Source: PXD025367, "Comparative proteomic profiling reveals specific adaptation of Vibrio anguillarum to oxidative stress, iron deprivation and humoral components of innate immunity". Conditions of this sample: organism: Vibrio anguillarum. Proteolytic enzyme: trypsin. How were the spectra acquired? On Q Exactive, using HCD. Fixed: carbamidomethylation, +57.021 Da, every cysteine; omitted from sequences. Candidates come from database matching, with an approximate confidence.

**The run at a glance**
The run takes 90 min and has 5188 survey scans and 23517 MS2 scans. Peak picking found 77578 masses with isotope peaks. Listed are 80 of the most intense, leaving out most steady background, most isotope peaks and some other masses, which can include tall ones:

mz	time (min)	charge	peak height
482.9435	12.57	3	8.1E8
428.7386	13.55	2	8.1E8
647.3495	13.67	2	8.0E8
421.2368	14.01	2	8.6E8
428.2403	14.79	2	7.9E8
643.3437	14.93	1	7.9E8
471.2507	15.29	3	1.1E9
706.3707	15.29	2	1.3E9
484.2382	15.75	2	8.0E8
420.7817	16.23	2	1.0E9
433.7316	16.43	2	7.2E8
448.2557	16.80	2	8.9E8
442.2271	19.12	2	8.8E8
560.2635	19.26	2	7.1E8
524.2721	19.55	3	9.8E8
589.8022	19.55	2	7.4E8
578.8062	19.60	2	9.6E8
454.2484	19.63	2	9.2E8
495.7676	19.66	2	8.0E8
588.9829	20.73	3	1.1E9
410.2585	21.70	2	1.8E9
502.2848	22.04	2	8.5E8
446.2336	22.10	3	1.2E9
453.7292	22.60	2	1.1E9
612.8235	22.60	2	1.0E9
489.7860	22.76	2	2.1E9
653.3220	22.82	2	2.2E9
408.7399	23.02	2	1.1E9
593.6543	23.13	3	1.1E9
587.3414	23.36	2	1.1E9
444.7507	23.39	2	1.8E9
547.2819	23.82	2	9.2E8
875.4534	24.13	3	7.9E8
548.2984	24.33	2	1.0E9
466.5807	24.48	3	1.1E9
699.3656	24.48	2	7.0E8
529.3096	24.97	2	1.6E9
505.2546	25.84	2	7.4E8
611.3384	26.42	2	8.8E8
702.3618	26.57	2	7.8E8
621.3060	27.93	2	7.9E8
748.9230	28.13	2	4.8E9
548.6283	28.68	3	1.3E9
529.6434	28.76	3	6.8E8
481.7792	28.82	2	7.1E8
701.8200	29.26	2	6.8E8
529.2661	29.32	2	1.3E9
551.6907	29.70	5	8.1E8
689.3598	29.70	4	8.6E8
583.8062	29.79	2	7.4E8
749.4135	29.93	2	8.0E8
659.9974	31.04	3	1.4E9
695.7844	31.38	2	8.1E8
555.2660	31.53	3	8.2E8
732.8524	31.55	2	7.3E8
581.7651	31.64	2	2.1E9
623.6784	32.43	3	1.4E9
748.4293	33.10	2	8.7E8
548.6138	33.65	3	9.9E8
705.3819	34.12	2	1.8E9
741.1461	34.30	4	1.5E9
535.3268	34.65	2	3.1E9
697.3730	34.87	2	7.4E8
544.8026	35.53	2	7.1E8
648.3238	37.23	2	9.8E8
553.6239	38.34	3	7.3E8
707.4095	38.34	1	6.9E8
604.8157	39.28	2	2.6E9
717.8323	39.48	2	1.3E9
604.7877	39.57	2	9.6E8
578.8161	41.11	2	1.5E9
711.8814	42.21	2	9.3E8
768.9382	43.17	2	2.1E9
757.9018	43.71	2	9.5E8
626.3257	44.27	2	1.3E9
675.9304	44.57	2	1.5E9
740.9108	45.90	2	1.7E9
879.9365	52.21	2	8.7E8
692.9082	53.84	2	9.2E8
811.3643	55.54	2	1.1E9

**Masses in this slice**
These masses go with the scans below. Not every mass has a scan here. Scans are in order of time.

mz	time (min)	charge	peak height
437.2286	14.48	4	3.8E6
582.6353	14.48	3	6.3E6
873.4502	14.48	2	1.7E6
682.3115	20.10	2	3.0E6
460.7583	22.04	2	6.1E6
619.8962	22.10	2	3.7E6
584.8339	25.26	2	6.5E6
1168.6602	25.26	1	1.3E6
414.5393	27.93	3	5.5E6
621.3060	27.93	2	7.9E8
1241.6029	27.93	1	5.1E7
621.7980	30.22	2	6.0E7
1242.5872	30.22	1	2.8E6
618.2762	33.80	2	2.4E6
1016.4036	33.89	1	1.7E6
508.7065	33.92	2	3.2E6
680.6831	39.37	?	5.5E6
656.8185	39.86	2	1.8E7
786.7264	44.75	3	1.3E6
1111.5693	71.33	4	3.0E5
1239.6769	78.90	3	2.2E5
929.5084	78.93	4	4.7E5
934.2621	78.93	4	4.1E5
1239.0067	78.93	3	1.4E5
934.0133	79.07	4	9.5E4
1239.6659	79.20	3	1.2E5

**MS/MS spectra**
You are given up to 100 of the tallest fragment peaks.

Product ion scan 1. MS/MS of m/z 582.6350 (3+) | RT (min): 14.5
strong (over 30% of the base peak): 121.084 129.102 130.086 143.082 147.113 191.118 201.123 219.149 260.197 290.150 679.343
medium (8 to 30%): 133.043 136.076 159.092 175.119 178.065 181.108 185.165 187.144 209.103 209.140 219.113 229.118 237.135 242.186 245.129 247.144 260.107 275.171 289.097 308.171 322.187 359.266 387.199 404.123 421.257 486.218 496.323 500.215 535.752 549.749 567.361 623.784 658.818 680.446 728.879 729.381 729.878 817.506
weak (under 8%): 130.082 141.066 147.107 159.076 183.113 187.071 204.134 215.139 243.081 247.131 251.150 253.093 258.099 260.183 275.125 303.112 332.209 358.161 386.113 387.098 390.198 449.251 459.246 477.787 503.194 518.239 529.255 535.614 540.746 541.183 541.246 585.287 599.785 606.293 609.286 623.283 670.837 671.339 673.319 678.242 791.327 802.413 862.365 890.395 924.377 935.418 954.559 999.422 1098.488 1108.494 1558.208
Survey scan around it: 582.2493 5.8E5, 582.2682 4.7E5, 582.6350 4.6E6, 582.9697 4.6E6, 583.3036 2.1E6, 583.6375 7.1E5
Match: AAFVCQDHHIAHVIK [confident]
Fragment assignments: {"147.113": "y1", "260.197": "y2", "359.266": "y3", "496.323": "y4", "567.361": "y5", "680.446": "y6", "817.506": "y7", "954.559": "y8", "477.787": "y8^2+", "679.343": "y11^2+", "728.879": "y12^2+", "802.413": "y13^2+", "143.082": "b2", "290.150": "b3", "129.102": "y1-H2O", "130.086": "y1-NH3", "242.186": "y2-H2O", "670.837": "y11-NH3^2+", "308.171": "internal AHV", "322.187": "internal HIA", "404.123": "internal CQD", "421.257": "internal IAHV", "459.246": "internal HHIA", "503.194": "internal VCQD", "541.183": "internal CQDH", "133.043": "immonium C(cam)", "671.339": "y11-NH3^2+ isotope", "729.381": "y12^2+ isotope", "729.878": "y12^2+ 2nd isotope"}

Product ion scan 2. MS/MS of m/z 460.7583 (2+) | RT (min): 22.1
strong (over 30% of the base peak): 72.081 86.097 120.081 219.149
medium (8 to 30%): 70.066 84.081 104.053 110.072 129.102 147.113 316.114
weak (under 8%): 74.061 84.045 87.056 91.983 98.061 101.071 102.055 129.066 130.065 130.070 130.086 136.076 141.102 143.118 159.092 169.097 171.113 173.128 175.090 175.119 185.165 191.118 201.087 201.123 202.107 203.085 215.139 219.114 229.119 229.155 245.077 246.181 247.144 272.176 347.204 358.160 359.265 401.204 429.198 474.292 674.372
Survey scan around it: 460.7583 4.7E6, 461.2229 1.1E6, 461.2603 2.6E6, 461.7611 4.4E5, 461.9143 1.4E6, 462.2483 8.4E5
Match: VFAEDLVK [confident]
Fragment assignments: {"147.113": "y1", "246.181": "y2", "359.265": "y3", "474.292": "y4", "674.372": "y6", "247.144": "b2", "129.102": "y1-H2O", "130.086": "y1-NH3", "229.155": "y2-NH3", "219.149": "a2", "191.118": "internal FA-CO", "201.087": "internal AE", "201.123": "internal DL-CO", "219.114": "internal FA", "229.119": "internal DL", "245.077": "internal ED", "316.114": "internal AED", "358.160": "internal EDL", "429.198": "internal AEDL", "72.081": "immonium V", "84.045": "immonium E-H2O", "84.081": "immonium K-NH3", "86.097": "immonium L/I", "102.055": "immonium E", "120.081": "immonium F"}

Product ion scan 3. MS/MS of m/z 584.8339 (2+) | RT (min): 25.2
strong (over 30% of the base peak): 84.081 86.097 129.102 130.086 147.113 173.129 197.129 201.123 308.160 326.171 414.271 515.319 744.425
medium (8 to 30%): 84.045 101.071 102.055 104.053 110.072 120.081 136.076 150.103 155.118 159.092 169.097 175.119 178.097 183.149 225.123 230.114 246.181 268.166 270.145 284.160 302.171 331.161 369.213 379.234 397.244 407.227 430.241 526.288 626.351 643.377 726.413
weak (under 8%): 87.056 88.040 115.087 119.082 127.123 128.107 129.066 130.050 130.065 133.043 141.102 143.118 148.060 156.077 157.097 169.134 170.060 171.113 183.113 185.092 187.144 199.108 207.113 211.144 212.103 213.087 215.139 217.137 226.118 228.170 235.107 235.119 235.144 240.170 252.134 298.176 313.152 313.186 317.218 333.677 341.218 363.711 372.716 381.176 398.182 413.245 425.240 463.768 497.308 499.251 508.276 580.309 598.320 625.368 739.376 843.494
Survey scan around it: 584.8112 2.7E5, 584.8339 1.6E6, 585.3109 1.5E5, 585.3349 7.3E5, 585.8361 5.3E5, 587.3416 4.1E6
Match: [-17.0265]-QITVTQTPAVK [confident]
Fragment assignments: {"147.113": "y1", "246.181": "y2", "317.218": "y3", "414.271": "y4", "515.319": "y5", "643.377": "y6", "744.425": "y7", "372.716": "y7^2+", "843.494": "y8", "225.123": "b2", "326.171": "b3", "425.240": "b4", "526.288": "b5", "129.102": "y1-H2O", "130.086": "y1-NH3", "228.170": "y2-H2O", "397.244": "y4-NH3", "497.308": "y5-H2O", "625.368": "y6-H2O", "626.351": "y6-NH3", "313.186": "y6-H2O^2+", "726.413": "y7-H2O", "363.711": "y7-H2O^2+", "413.245": "y8-H2O^2+", "463.768": "y9-H2O^2+", "207.113": "b2-H2O", "308.160": "b3-H2O", "407.227": "b4-H2O", "508.276": "b5-H2O", "84.045": "a1", "197.129": "a2", "298.176": "a3", "141.102": "internal PA-CO", "143.118": "internal AV-CO", "169.097": "internal PA", "171.113": "internal AV", "173.129": "internal TV-CO", "183.113": "internal TV-H2O", "187.144": "internal IT-CO", "199.108": "internal TP", "201.123": "internal TV", "212.103": "internal TQ-H2O", "215.139": "internal IT", "230.114": "internal TQ", "252.134": "internal TPA-H2O", "268.166": "internal PAV", "270.145": "internal TPA", "284.160": "internal TVT-H2O", "302.171": "internal TVT", "313.152": "internal TQT-H2O", "331.161": "internal TQT", "369.213": "internal TPAV", "84.081": "immonium K-NH3", "86.097": "immonium L/I", "101.071": "immonium Q"}

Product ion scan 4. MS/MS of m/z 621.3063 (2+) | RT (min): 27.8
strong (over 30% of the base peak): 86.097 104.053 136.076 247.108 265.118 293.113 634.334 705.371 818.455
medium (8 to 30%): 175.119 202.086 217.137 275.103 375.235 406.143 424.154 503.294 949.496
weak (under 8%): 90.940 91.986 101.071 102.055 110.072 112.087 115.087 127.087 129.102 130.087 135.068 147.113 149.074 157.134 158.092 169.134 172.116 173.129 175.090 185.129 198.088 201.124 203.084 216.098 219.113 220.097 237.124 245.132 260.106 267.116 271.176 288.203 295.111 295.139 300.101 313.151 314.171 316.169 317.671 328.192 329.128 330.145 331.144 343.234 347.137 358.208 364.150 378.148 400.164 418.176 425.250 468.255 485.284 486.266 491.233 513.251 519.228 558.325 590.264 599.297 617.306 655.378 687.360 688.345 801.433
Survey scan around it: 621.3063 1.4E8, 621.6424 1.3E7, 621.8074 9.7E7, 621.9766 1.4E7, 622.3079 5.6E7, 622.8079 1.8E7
Match: EYMIAMQSLR [confident]
Fragment assignments: {"175.119": "y1", "288.203": "y2", "375.235": "y3", "503.294": "y4", "634.334": "y5", "317.671": "y5^2+", "705.371": "y6", "818.455": "y7", "949.496": "y8", "293.113": "b2", "424.154": "b3", "158.092": "y1-NH3", "271.176": "y2-NH3", "358.208": "y3-NH3", "485.284": "y4-H2O", "486.266": "y4-NH3", "617.306": "y5-NH3", "687.360": "y6-H2O", "688.345": "y6-NH3", "801.433": "y7-NH3", "275.103": "b2-H2O", "406.143": "b3-H2O", "519.228": "b4-H2O", "590.264": "b5-H2O", "102.055": "a1", "265.118": "a2", "157.134": "internal IA-CO", "173.129": "internal SL-CO", "175.090": "internal AM-CO", "185.129": "internal IA", "198.088": "internal QS-H2O", "201.124": "internal SL", "203.084": "internal AM", "216.098": "internal QS", "217.137": "internal MI-CO", "245.132": "internal MI", "260.106": "internal MQ", "267.116": "internal YM-CO", "295.111": "internal YM", "316.169": "internal MIA", "329.128": "internal MQS-H2O", "331.144": "internal AMQ", "347.137": "internal MQS", "418.176": "internal AMQS", "86.097": "immonium L/I", "101.071": "immonium Q", "104.053": "immonium M", "112.087": "immonium R-NH3", "136.076": "immonium Y"}

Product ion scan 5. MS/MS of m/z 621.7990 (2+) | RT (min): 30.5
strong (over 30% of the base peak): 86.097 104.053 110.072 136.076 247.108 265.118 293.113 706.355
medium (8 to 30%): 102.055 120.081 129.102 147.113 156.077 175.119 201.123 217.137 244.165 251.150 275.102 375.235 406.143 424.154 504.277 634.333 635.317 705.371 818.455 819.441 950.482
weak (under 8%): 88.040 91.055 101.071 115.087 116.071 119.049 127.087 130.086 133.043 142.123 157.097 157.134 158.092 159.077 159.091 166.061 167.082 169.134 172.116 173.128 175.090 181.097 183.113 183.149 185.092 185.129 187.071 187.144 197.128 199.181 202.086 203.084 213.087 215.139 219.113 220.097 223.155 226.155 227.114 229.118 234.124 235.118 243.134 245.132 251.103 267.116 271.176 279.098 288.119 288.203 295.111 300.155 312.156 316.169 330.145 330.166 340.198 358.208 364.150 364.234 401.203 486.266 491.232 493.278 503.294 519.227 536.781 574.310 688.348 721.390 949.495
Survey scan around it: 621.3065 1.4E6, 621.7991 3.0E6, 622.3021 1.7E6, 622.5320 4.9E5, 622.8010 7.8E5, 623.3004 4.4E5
Compared with scan 4, this peptide measures about 0.99 Da heavier. Recurring here: scan 4's b2, b3, y1, y2 and y3. Shifted by that mass: that scan's y4 to 504.277, y5 to 635.317, y6 to 706.355, y7 to 819.441, y8 to 950.482.
Match: EYMIAMQ[+0.9840]SLR [probable]
Fragment assignments: {"175.119": "y1", "288.203": "y2", "375.235": "y3", "504.277": "y4", "635.317": "y5", "706.355": "y6", "819.441": "y7", "950.482": "y8", "293.113": "b2", "424.154": "b3", "158.092": "y1-NH3", "271.176": "y2-NH3", "358.208": "y3-NH3", "486.266": "y4-H2O", "688.348": "y6-H2O", "275.102": "b2-H2O", "406.143": "b3-H2O", "519.227": "b4-H2O", "102.055": "a1", "265.118": "a2", "157.134": "internal IA-CO", "173.128": "internal SL-CO", "175.090": "internal AM-CO", "183.113": "internal SL-H2O", "185.129": "internal IA", "201.123": "internal SL", "203.084": "internal AM", "217.137": "internal MI-CO", "245.132": "internal MI", "267.116": "internal YM-CO", "295.111": "internal YM", "312.156": "internal Q[+0.9840]SL-H2O", "316.169": "internal MIA", "330.166": "internal Q[+0.9840]SL", "86.097": "immonium L/I", "104.053": "immonium M", "136.076": "immonium Y"}

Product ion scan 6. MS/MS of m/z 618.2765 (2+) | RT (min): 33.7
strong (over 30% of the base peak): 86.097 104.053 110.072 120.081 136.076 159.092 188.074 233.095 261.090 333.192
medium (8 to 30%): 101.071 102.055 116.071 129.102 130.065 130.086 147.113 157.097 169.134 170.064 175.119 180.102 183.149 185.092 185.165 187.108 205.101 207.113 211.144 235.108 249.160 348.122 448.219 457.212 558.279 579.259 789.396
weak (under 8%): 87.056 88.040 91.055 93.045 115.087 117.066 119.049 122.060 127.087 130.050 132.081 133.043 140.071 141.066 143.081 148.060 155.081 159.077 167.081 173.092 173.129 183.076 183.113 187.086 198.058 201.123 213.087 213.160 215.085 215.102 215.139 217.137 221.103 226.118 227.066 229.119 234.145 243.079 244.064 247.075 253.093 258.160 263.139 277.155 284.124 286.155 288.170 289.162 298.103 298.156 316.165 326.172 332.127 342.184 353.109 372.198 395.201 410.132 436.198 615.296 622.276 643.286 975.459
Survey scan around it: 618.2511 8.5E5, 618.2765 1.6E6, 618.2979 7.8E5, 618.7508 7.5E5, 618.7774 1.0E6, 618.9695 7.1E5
Match: MEADPLMDWK [confident]
Fragment assignments: {"147.113": "y1", "333.192": "y2", "448.219": "y3", "579.259": "y4", "789.396": "y6", "395.201": "y6^2+", "975.459": "y8", "261.090": "b2", "332.127": "b3", "129.102": "y1-H2O", "130.086": "y1-NH3", "316.165": "y2-NH3", "243.079": "b2-H2O", "233.095": "a2", "284.124": "internal ADP", "326.172": "internal DPL", "342.184": "internal PLM", "457.212": "internal DPLM", "643.286": "internal PLMDW", "86.097": "immonium L/I", "88.040": "immonium D", "102.055": "immonium E", "104.053": "immonium M", "159.092": "immonium W"}

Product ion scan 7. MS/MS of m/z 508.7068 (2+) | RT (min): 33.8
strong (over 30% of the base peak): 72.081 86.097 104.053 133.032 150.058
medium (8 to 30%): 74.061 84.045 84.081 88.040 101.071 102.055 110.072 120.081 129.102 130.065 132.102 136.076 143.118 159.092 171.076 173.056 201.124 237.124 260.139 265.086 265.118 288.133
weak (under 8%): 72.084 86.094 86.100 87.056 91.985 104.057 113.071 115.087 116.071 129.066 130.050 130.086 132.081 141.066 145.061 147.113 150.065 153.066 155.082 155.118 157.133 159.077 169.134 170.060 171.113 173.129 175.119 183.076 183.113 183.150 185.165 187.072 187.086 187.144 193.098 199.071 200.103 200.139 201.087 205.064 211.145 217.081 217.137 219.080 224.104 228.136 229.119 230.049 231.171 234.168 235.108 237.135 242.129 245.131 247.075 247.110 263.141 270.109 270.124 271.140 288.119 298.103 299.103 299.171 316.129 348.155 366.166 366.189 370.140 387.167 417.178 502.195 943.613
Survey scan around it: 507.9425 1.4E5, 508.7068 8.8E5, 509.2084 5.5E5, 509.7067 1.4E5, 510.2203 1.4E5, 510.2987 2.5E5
Match: TYTWEADM [probable]
Fragment assignments: {"150.058": "y1", "265.086": "y2", "265.118": "b2", "366.166": "b3", "247.075": "y2-H2O", "247.110": "b2-H2O", "348.155": "b3-H2O", "74.061": "a1", "237.124": "a2", "387.167": "internal WEA", "417.178": "internal TWE", "502.195": "internal WEAD", "84.045": "immonium E-H2O", "88.040": "immonium D", "102.055": "immonium E", "104.053": "immonium M", "136.076": "immonium Y", "159.092": "immonium W"}

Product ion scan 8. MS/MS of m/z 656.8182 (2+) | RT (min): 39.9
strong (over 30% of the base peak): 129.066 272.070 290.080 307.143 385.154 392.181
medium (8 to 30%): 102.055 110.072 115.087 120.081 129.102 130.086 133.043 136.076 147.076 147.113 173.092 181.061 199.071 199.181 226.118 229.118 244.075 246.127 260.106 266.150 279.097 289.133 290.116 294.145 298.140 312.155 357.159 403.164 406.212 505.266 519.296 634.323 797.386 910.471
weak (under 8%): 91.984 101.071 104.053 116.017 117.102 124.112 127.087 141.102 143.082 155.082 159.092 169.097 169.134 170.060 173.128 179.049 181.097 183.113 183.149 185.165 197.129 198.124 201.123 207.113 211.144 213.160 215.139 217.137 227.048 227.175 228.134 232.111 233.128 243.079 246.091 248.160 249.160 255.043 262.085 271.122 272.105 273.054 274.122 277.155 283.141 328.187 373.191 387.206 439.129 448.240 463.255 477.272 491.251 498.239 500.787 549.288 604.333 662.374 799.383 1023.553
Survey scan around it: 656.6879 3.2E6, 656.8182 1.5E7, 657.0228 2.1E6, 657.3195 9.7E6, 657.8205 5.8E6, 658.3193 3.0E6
Match: ECLLYDLVCK [confident]
Fragment assignments: {"147.113": "y1", "307.143": "y2", "406.212": "y3", "519.296": "y4", "634.323": "y5", "797.386": "y6", "910.471": "y7", "1023.553": "y8", "290.080": "b2", "403.164": "b3", "129.102": "y1-H2O", "130.086": "y1-NH3", "289.133": "y2-H2O", "290.116": "y2-NH3", "272.070": "b2-H2O", "385.154": "b3-H2O", "498.239": "b4-H2O", "102.055": "a1", "262.085": "a2", "185.165": "internal LV-CO", "199.181": "internal LL-CO", "201.123": "internal DL-CO", "213.160": "internal LV", "227.175": "internal LL", "229.118": "internal DL", "232.111": "internal VC-CO", "246.127": "internal CL-CO", "249.160": "internal LY-CO", "260.106": "internal VC", "274.122": "internal CL", "277.155": "internal LY", "279.097": "internal YD", "328.187": "internal DLV", "373.191": "internal LVC", "387.206": "internal CLL", "392.181": "internal LYD", "491.251": "internal YDLV", "505.266": "internal LLYD", "133.043": "immonium C(cam)", "136.076": "immonium Y"}

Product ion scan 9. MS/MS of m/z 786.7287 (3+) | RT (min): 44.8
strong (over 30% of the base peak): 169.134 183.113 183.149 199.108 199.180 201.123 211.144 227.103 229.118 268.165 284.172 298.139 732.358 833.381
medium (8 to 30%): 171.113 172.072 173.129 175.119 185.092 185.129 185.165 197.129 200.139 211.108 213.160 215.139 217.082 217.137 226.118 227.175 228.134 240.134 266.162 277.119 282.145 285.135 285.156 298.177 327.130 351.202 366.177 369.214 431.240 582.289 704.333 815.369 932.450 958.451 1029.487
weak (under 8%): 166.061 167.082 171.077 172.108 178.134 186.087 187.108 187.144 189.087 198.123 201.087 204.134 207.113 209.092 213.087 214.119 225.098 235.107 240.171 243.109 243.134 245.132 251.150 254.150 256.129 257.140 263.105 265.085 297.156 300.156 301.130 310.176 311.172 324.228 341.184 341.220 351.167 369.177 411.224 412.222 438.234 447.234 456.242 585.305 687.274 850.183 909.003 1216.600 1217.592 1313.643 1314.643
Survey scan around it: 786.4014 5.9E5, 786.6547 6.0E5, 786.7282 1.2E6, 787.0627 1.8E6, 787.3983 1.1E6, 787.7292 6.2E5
Match: PGLTSFEPEALGNLVEGTDFHK [confident]
Fragment assignments: {"284.172": "y2", "431.240": "y3", "704.333": "y6", "833.381": "y7", "932.450": "y8", "1216.600": "y11", "268.165": "b3", "369.214": "b4", "456.242": "b5", "732.358": "b7", "958.451": "b9", "1029.487": "b10", "1313.643": "b13", "266.162": "y2-H2O", "815.369": "y7-H2O", "351.202": "b4-H2O", "438.234": "b5-H2O", "585.305": "b6-H2O", "240.171": "a3", "341.220": "a4", "1314.643": "b13 isotope"}

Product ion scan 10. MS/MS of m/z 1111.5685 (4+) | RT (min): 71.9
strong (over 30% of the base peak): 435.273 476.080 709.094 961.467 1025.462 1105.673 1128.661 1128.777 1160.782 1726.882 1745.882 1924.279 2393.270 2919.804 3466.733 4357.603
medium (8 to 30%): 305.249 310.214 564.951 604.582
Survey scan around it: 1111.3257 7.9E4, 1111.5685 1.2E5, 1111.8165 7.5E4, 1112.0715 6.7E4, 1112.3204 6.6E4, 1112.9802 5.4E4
Match: no peptide assigned

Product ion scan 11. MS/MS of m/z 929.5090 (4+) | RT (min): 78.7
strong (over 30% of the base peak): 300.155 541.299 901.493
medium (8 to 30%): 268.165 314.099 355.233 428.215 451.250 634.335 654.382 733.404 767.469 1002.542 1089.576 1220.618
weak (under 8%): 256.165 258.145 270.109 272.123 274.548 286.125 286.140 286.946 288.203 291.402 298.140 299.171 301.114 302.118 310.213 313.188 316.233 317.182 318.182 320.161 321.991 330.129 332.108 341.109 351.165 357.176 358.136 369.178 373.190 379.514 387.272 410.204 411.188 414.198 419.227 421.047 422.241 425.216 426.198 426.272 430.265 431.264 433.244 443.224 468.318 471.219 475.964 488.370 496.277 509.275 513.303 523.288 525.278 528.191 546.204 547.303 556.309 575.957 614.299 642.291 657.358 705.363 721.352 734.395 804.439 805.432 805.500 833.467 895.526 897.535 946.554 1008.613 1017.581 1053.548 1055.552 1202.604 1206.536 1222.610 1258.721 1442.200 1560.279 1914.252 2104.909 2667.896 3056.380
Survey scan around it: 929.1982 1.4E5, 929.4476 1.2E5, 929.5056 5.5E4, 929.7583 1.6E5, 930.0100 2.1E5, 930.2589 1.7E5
Match: DAIQLIIQIAAANGIGHLVIGQDGIMSTPAVSCVIR [probable]
Fragment assignments: {"288.203": "y2", "387.272": "y3", "547.303": "y4", "634.335": "y5", "733.404": "y6", "804.439": "y7", "901.493": "y8", "451.250": "y8^2+", "1002.542": "y9", "1089.576": "y10", "1220.618": "y11", "300.155": "b3", "428.215": "b4", "541.299": "b5", "654.382": "b6", "767.469": "b7", "895.526": "b8", "1008.613": "b9", "1202.604": "y11-H2O", "410.204": "b4-H2O", "411.188": "b4-NH3", "523.288": "b5-H2O", "513.303": "a5", "256.165": "internal IAA", "258.145": "internal AVS", "268.165": "internal PAV", "286.140": "internal DGI", "299.171": "internal IGQ", "301.114": "internal GQD", "313.188": "internal AIQ", "355.233": "internal IQL", "357.176": "internal STPA", "358.136": "internal GQDG", "373.190": "internal CVI", "414.198": "internal IGQD", "426.272": "internal AIQL", "468.318": "internal IQLI", "614.299": "internal PAVSCV"}

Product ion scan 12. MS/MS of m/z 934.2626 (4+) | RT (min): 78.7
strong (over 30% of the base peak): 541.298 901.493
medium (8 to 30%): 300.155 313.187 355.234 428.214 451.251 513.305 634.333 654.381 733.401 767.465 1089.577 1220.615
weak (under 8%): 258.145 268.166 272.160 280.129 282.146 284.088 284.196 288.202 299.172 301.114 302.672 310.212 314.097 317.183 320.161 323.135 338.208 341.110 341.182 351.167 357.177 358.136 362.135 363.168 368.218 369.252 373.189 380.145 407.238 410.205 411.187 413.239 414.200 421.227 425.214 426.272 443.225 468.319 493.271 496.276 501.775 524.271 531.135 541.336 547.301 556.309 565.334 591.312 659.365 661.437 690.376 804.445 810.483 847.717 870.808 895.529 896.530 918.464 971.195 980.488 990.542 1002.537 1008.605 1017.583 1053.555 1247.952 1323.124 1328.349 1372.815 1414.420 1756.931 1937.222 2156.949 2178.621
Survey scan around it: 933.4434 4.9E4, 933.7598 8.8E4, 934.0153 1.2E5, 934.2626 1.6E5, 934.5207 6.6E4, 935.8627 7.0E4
Match: DAIQLIIQIAAANGIGHLVIGQDGIM[+15.9949]STPAVSCVIR via the M+3 peak [likely] or DAIQLIIQIAAANGIGH[+15.9949]LVIGQDGIMSTPAVSCVIR via the M+3 peak [unlikely] or DAIQLIIQIAAAN[+0.9840]GIGHLVIGQDGIM[+15.9949]STPAVSCVIR via the M+2 peak [unlikely]
Fragment assignments (top candidate): {"288.202": "y2", "547.301": "y4", "634.333": "y5", "733.401": "y6", "804.445": "y7", "901.493": "y8", "451.251": "y8^2+", "1002.537": "y9", "501.775": "y9^2+", "1089.577": "y10", "300.155": "b3", "428.214": "b4", "541.298": "b5", "654.381": "b6", "767.465": "b7", "895.529": "b8", "1008.605": "b9", "282.146": "b3-H2O", "410.205": "b4-H2O", "411.187": "b4-NH3", "524.271": "b5-NH3", "272.160": "a3", "513.305": "a5", "258.145": "internal AVS", "268.166": "internal PAV", "299.172": "internal IGQ", "301.114": "internal GQD", "313.187": "internal AIQ", "355.234": "internal IQL", "357.177": "internal STPA", "358.136": "internal GQDG", "373.189": "internal CVI", "407.238": "internal GHLV", "414.200": "internal IGQD", "426.272": "internal AIQL", "468.319": "internal IQLI", "896.530": "b8 isotope"}

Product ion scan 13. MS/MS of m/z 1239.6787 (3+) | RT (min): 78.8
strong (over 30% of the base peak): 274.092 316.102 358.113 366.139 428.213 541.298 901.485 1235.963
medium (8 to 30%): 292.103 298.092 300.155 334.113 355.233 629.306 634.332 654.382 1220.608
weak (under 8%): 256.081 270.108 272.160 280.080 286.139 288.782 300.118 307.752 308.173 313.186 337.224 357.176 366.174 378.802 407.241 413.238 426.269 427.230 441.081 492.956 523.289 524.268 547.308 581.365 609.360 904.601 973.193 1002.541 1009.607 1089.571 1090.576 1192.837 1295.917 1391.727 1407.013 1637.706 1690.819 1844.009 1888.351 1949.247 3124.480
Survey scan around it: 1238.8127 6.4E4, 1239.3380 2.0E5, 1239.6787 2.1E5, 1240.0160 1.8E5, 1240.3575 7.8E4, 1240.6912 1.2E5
Match: DAIQLIIQIAAANGIGHLVIGQDGIMSTPAVSCVIR via the M+2 peak [likely] or DAIQLIIQIAAAN[+0.9840]GIGHLVIGQDGIMSTPAVSCVIR via the M+1 peak [unlikely]
The 1 Da shift has two readings: isotope or deamidation.
Fragment assignments (top candidate): {"547.308": "y4", "634.332": "y5", "901.485": "y8", "1002.541": "y9", "1089.571": "y10", "1220.608": "y11", "1690.819": "y16", "300.155": "b3", "428.213": "b4", "541.298": "b5", "654.382": "b6", "523.289": "b5-H2O", "524.268": "b5-NH3", "272.160": "a3", "286.139": "internal DGI", "308.173": "internal IGH", "313.186": "internal AIQ", "355.233": "internal IQL", "357.176": "internal STPA", "407.241": "internal GHLV", "426.269": "internal AIQL", "1090.576": "y10 isotope"}

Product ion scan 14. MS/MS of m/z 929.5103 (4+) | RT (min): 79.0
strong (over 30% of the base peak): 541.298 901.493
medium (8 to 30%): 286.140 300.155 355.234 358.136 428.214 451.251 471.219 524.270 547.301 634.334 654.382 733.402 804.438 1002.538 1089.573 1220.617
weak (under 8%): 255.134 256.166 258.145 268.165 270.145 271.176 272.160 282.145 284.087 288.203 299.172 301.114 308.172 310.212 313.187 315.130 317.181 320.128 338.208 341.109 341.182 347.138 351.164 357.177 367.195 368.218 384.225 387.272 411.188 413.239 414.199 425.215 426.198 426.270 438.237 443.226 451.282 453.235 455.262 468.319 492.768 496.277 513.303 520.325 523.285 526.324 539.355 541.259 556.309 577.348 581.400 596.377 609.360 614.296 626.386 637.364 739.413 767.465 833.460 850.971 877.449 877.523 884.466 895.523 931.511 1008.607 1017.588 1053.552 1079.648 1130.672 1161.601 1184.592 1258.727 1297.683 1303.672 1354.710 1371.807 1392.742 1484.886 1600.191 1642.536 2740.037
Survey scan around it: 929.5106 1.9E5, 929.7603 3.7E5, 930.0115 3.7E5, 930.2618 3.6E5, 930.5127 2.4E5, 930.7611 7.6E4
The same precursor as scan 11 and at about the same time. Recurring here: that scan's y5, y6, y7, y8, y8^2+, y9, y10 and y11.
Match: DAIQLIIQIAAANGIGHLVIGQDGIMSTPAVSCVIR [confident]
Fragment assignments: {"288.203": "y2", "387.272": "y3", "547.301": "y4", "634.334": "y5", "733.402": "y6", "804.438": "y7", "901.493": "y8", "451.251": "y8^2+", "1002.538": "y9", "1089.573": "y10", "1220.617": "y11", "300.155": "b3", "428.214": "b4", "541.298": "b5", "654.382": "b6", "767.465": "b7", "895.523": "b8", "1008.607": "b9", "1079.648": "b10", "271.176": "y2-NH3", "884.466": "y8-NH3", "492.768": "y9-H2O^2+", "282.145": "b3-H2O", "411.188": "b4-NH3", "523.285": "b5-H2O", "524.270": "b5-NH3", "272.160": "a3", "513.303": "a5", "626.386": "a6", "256.166": "internal IAA", "258.145": "internal AVS", "268.165": "internal PAV", "270.145": "internal TPA", "286.140": "internal DGI", "299.172": "internal IGQ", "301.114": "internal GQD", "308.172": "internal IGH", "313.187": "internal AIQ", "320.128": "internal MST", "347.138": "internal VSC", "355.234": "internal IQL", "357.177": "internal STPA", "358.136": "internal GQDG", "384.225": "internal QIAA", "414.199": "internal IGQD", "426.270": "internal AIQL", "468.319": "internal IQLI", "614.296": "internal PAVSCV"}

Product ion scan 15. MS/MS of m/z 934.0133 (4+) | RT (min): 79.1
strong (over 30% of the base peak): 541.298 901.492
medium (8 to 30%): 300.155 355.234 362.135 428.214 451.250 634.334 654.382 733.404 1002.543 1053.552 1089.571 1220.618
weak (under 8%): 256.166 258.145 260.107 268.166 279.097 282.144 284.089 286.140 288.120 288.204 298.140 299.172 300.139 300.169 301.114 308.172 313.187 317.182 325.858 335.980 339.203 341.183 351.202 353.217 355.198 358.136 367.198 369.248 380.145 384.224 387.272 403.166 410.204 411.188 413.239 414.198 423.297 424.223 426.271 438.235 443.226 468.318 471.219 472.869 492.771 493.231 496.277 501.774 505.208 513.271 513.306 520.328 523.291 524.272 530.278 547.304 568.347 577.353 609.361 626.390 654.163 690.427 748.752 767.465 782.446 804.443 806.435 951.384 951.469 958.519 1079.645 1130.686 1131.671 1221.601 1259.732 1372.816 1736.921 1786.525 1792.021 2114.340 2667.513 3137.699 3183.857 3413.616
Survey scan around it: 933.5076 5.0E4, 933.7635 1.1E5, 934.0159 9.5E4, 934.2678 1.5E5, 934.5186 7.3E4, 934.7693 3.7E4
Match: DAIQLIIQIAAANGIGHLVIGQDGIM[+15.9949]STPAVSCVIR via the M+2 peak [possible] or DAIQLIIQIAAAN[+0.9840]GIGHLVIGQDGIM[+15.9949]STPAVSCVIR via the M+1 peak [unlikely] or DAIQLIIQIAAANGIGH[+15.9949]LVIGQDGIMSTPAVSCVIR via the M+2 peak [unlikely]
Fragment assignments (top candidate): {"288.204": "y2", "387.272": "y3", "547.304": "y4", "634.334": "y5", "733.404": "y6", "804.443": "y7", "901.492": "y8", "451.250": "y8^2+", "1002.543": "y9", "501.774": "y9^2+", "1089.571": "y10", "300.155": "b3", "428.214": "b4", "541.298": "b5", "654.382": "b6", "767.465": "b7", "1079.645": "b10", "530.278": "y4-NH3", "492.771": "y9-H2O^2+", "951.469": "y18-NH3^2+", "282.144": "b3-H2O", "410.204": "b4-H2O", "411.188": "b4-NH3", "523.291": "b5-H2O", "524.272": "b5-NH3", "513.306": "a5", "626.390": "a6", "256.166": "internal IAA", "258.145": "internal AVS", "260.107": "internal CV", "268.166": "internal PAV", "286.140": "internal DGI", "299.172": "internal IGQ", "301.114": "internal GQD", "308.172": "internal IGH", "313.187": "internal AIQ", "355.198": "internal PAVS", "355.234": "internal IQL", "358.136": "internal GQDG", "384.224": "internal QIAA", "414.198": "internal IGQD", "426.271": "internal AIQL", "468.318": "internal IQLI"}

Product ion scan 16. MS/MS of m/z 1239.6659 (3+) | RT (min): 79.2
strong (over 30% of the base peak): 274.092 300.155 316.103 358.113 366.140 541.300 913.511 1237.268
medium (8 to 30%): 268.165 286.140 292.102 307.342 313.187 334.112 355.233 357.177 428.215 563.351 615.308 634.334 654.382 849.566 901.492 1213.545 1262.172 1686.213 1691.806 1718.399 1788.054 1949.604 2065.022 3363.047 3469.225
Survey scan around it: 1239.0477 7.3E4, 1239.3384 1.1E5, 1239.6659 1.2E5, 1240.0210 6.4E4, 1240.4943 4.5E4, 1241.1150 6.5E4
Match: DAIQLIIQIAAANGIGHLVIGQ[+0.9840]DGIMSTPAVSCVIR via the M+1 peak [unlikely] or DAIQLIIQIAAAN[+0.9840]GIGHLVIGQDGIMSTPAVSCVIR via the M+1 peak [unlikely]
Fragment assignments (top candidate): {"634.334": "y5", "901.492": "y8", "1691.806": "y16", "300.155": "b3", "428.215": "b4", "541.300": "b5", "654.382": "b6"}

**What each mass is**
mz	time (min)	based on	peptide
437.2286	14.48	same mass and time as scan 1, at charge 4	AAFVCQDHHIAHVIK
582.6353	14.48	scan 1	AAFVCQDHHIAHVIK
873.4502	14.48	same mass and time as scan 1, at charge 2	AAFVCQDHHIAHVIK
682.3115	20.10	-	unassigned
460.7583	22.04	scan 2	VFAEDLVK
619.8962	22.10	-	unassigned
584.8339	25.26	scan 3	[-17.0265]-QITVTQTPAVK
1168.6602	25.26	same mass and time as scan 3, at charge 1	[-17.0265]-QITVTQTPAVK
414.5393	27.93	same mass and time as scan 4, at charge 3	EYMIAMQSLR
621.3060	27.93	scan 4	EYMIAMQSLR
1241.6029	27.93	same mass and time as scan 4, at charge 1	EYMIAMQSLR
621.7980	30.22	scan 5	EYMIAMQ[+0.9840]SLR
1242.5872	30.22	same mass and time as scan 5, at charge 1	EYMIAMQ[+0.9840]SLR
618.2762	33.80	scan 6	MEADPLMDWK
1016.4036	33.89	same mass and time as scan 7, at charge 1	TYTWEADM
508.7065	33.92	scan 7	TYTWEADM
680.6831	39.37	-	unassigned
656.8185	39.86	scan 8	ECLLYDLVCK
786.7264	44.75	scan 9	PGLTSFEPEALGNLVEGTDFHK
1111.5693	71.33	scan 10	unassigned
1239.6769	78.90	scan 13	DAIQLIIQIAAANGIGHLVIGQDGIMSTPAVSCVIR via the M+2 peak (uncertain)
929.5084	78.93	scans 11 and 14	DAIQLIIQIAAANGIGHLVIGQDGIMSTPAVSCVIR
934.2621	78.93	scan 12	DAIQLIIQIAAANGIGHLVIGQDGIM[+15.9949]STPAVSCVIR via the M+3 peak (modification uncertain)
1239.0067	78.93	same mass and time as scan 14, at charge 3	DAIQLIIQIAAANGIGHLVIGQDGIMSTPAVSCVIR
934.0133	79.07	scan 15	DAIQLIIQIAAANGIGHLVIGQDGIM[+15.9949]STPAVSCVIR via the M+2 peak (modification uncertain)
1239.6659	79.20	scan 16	DAIQLIIQIAAANGIGHLVIGQ[+0.9840]DGIMSTPAVSCVIR via the M+1 peak (only a guess)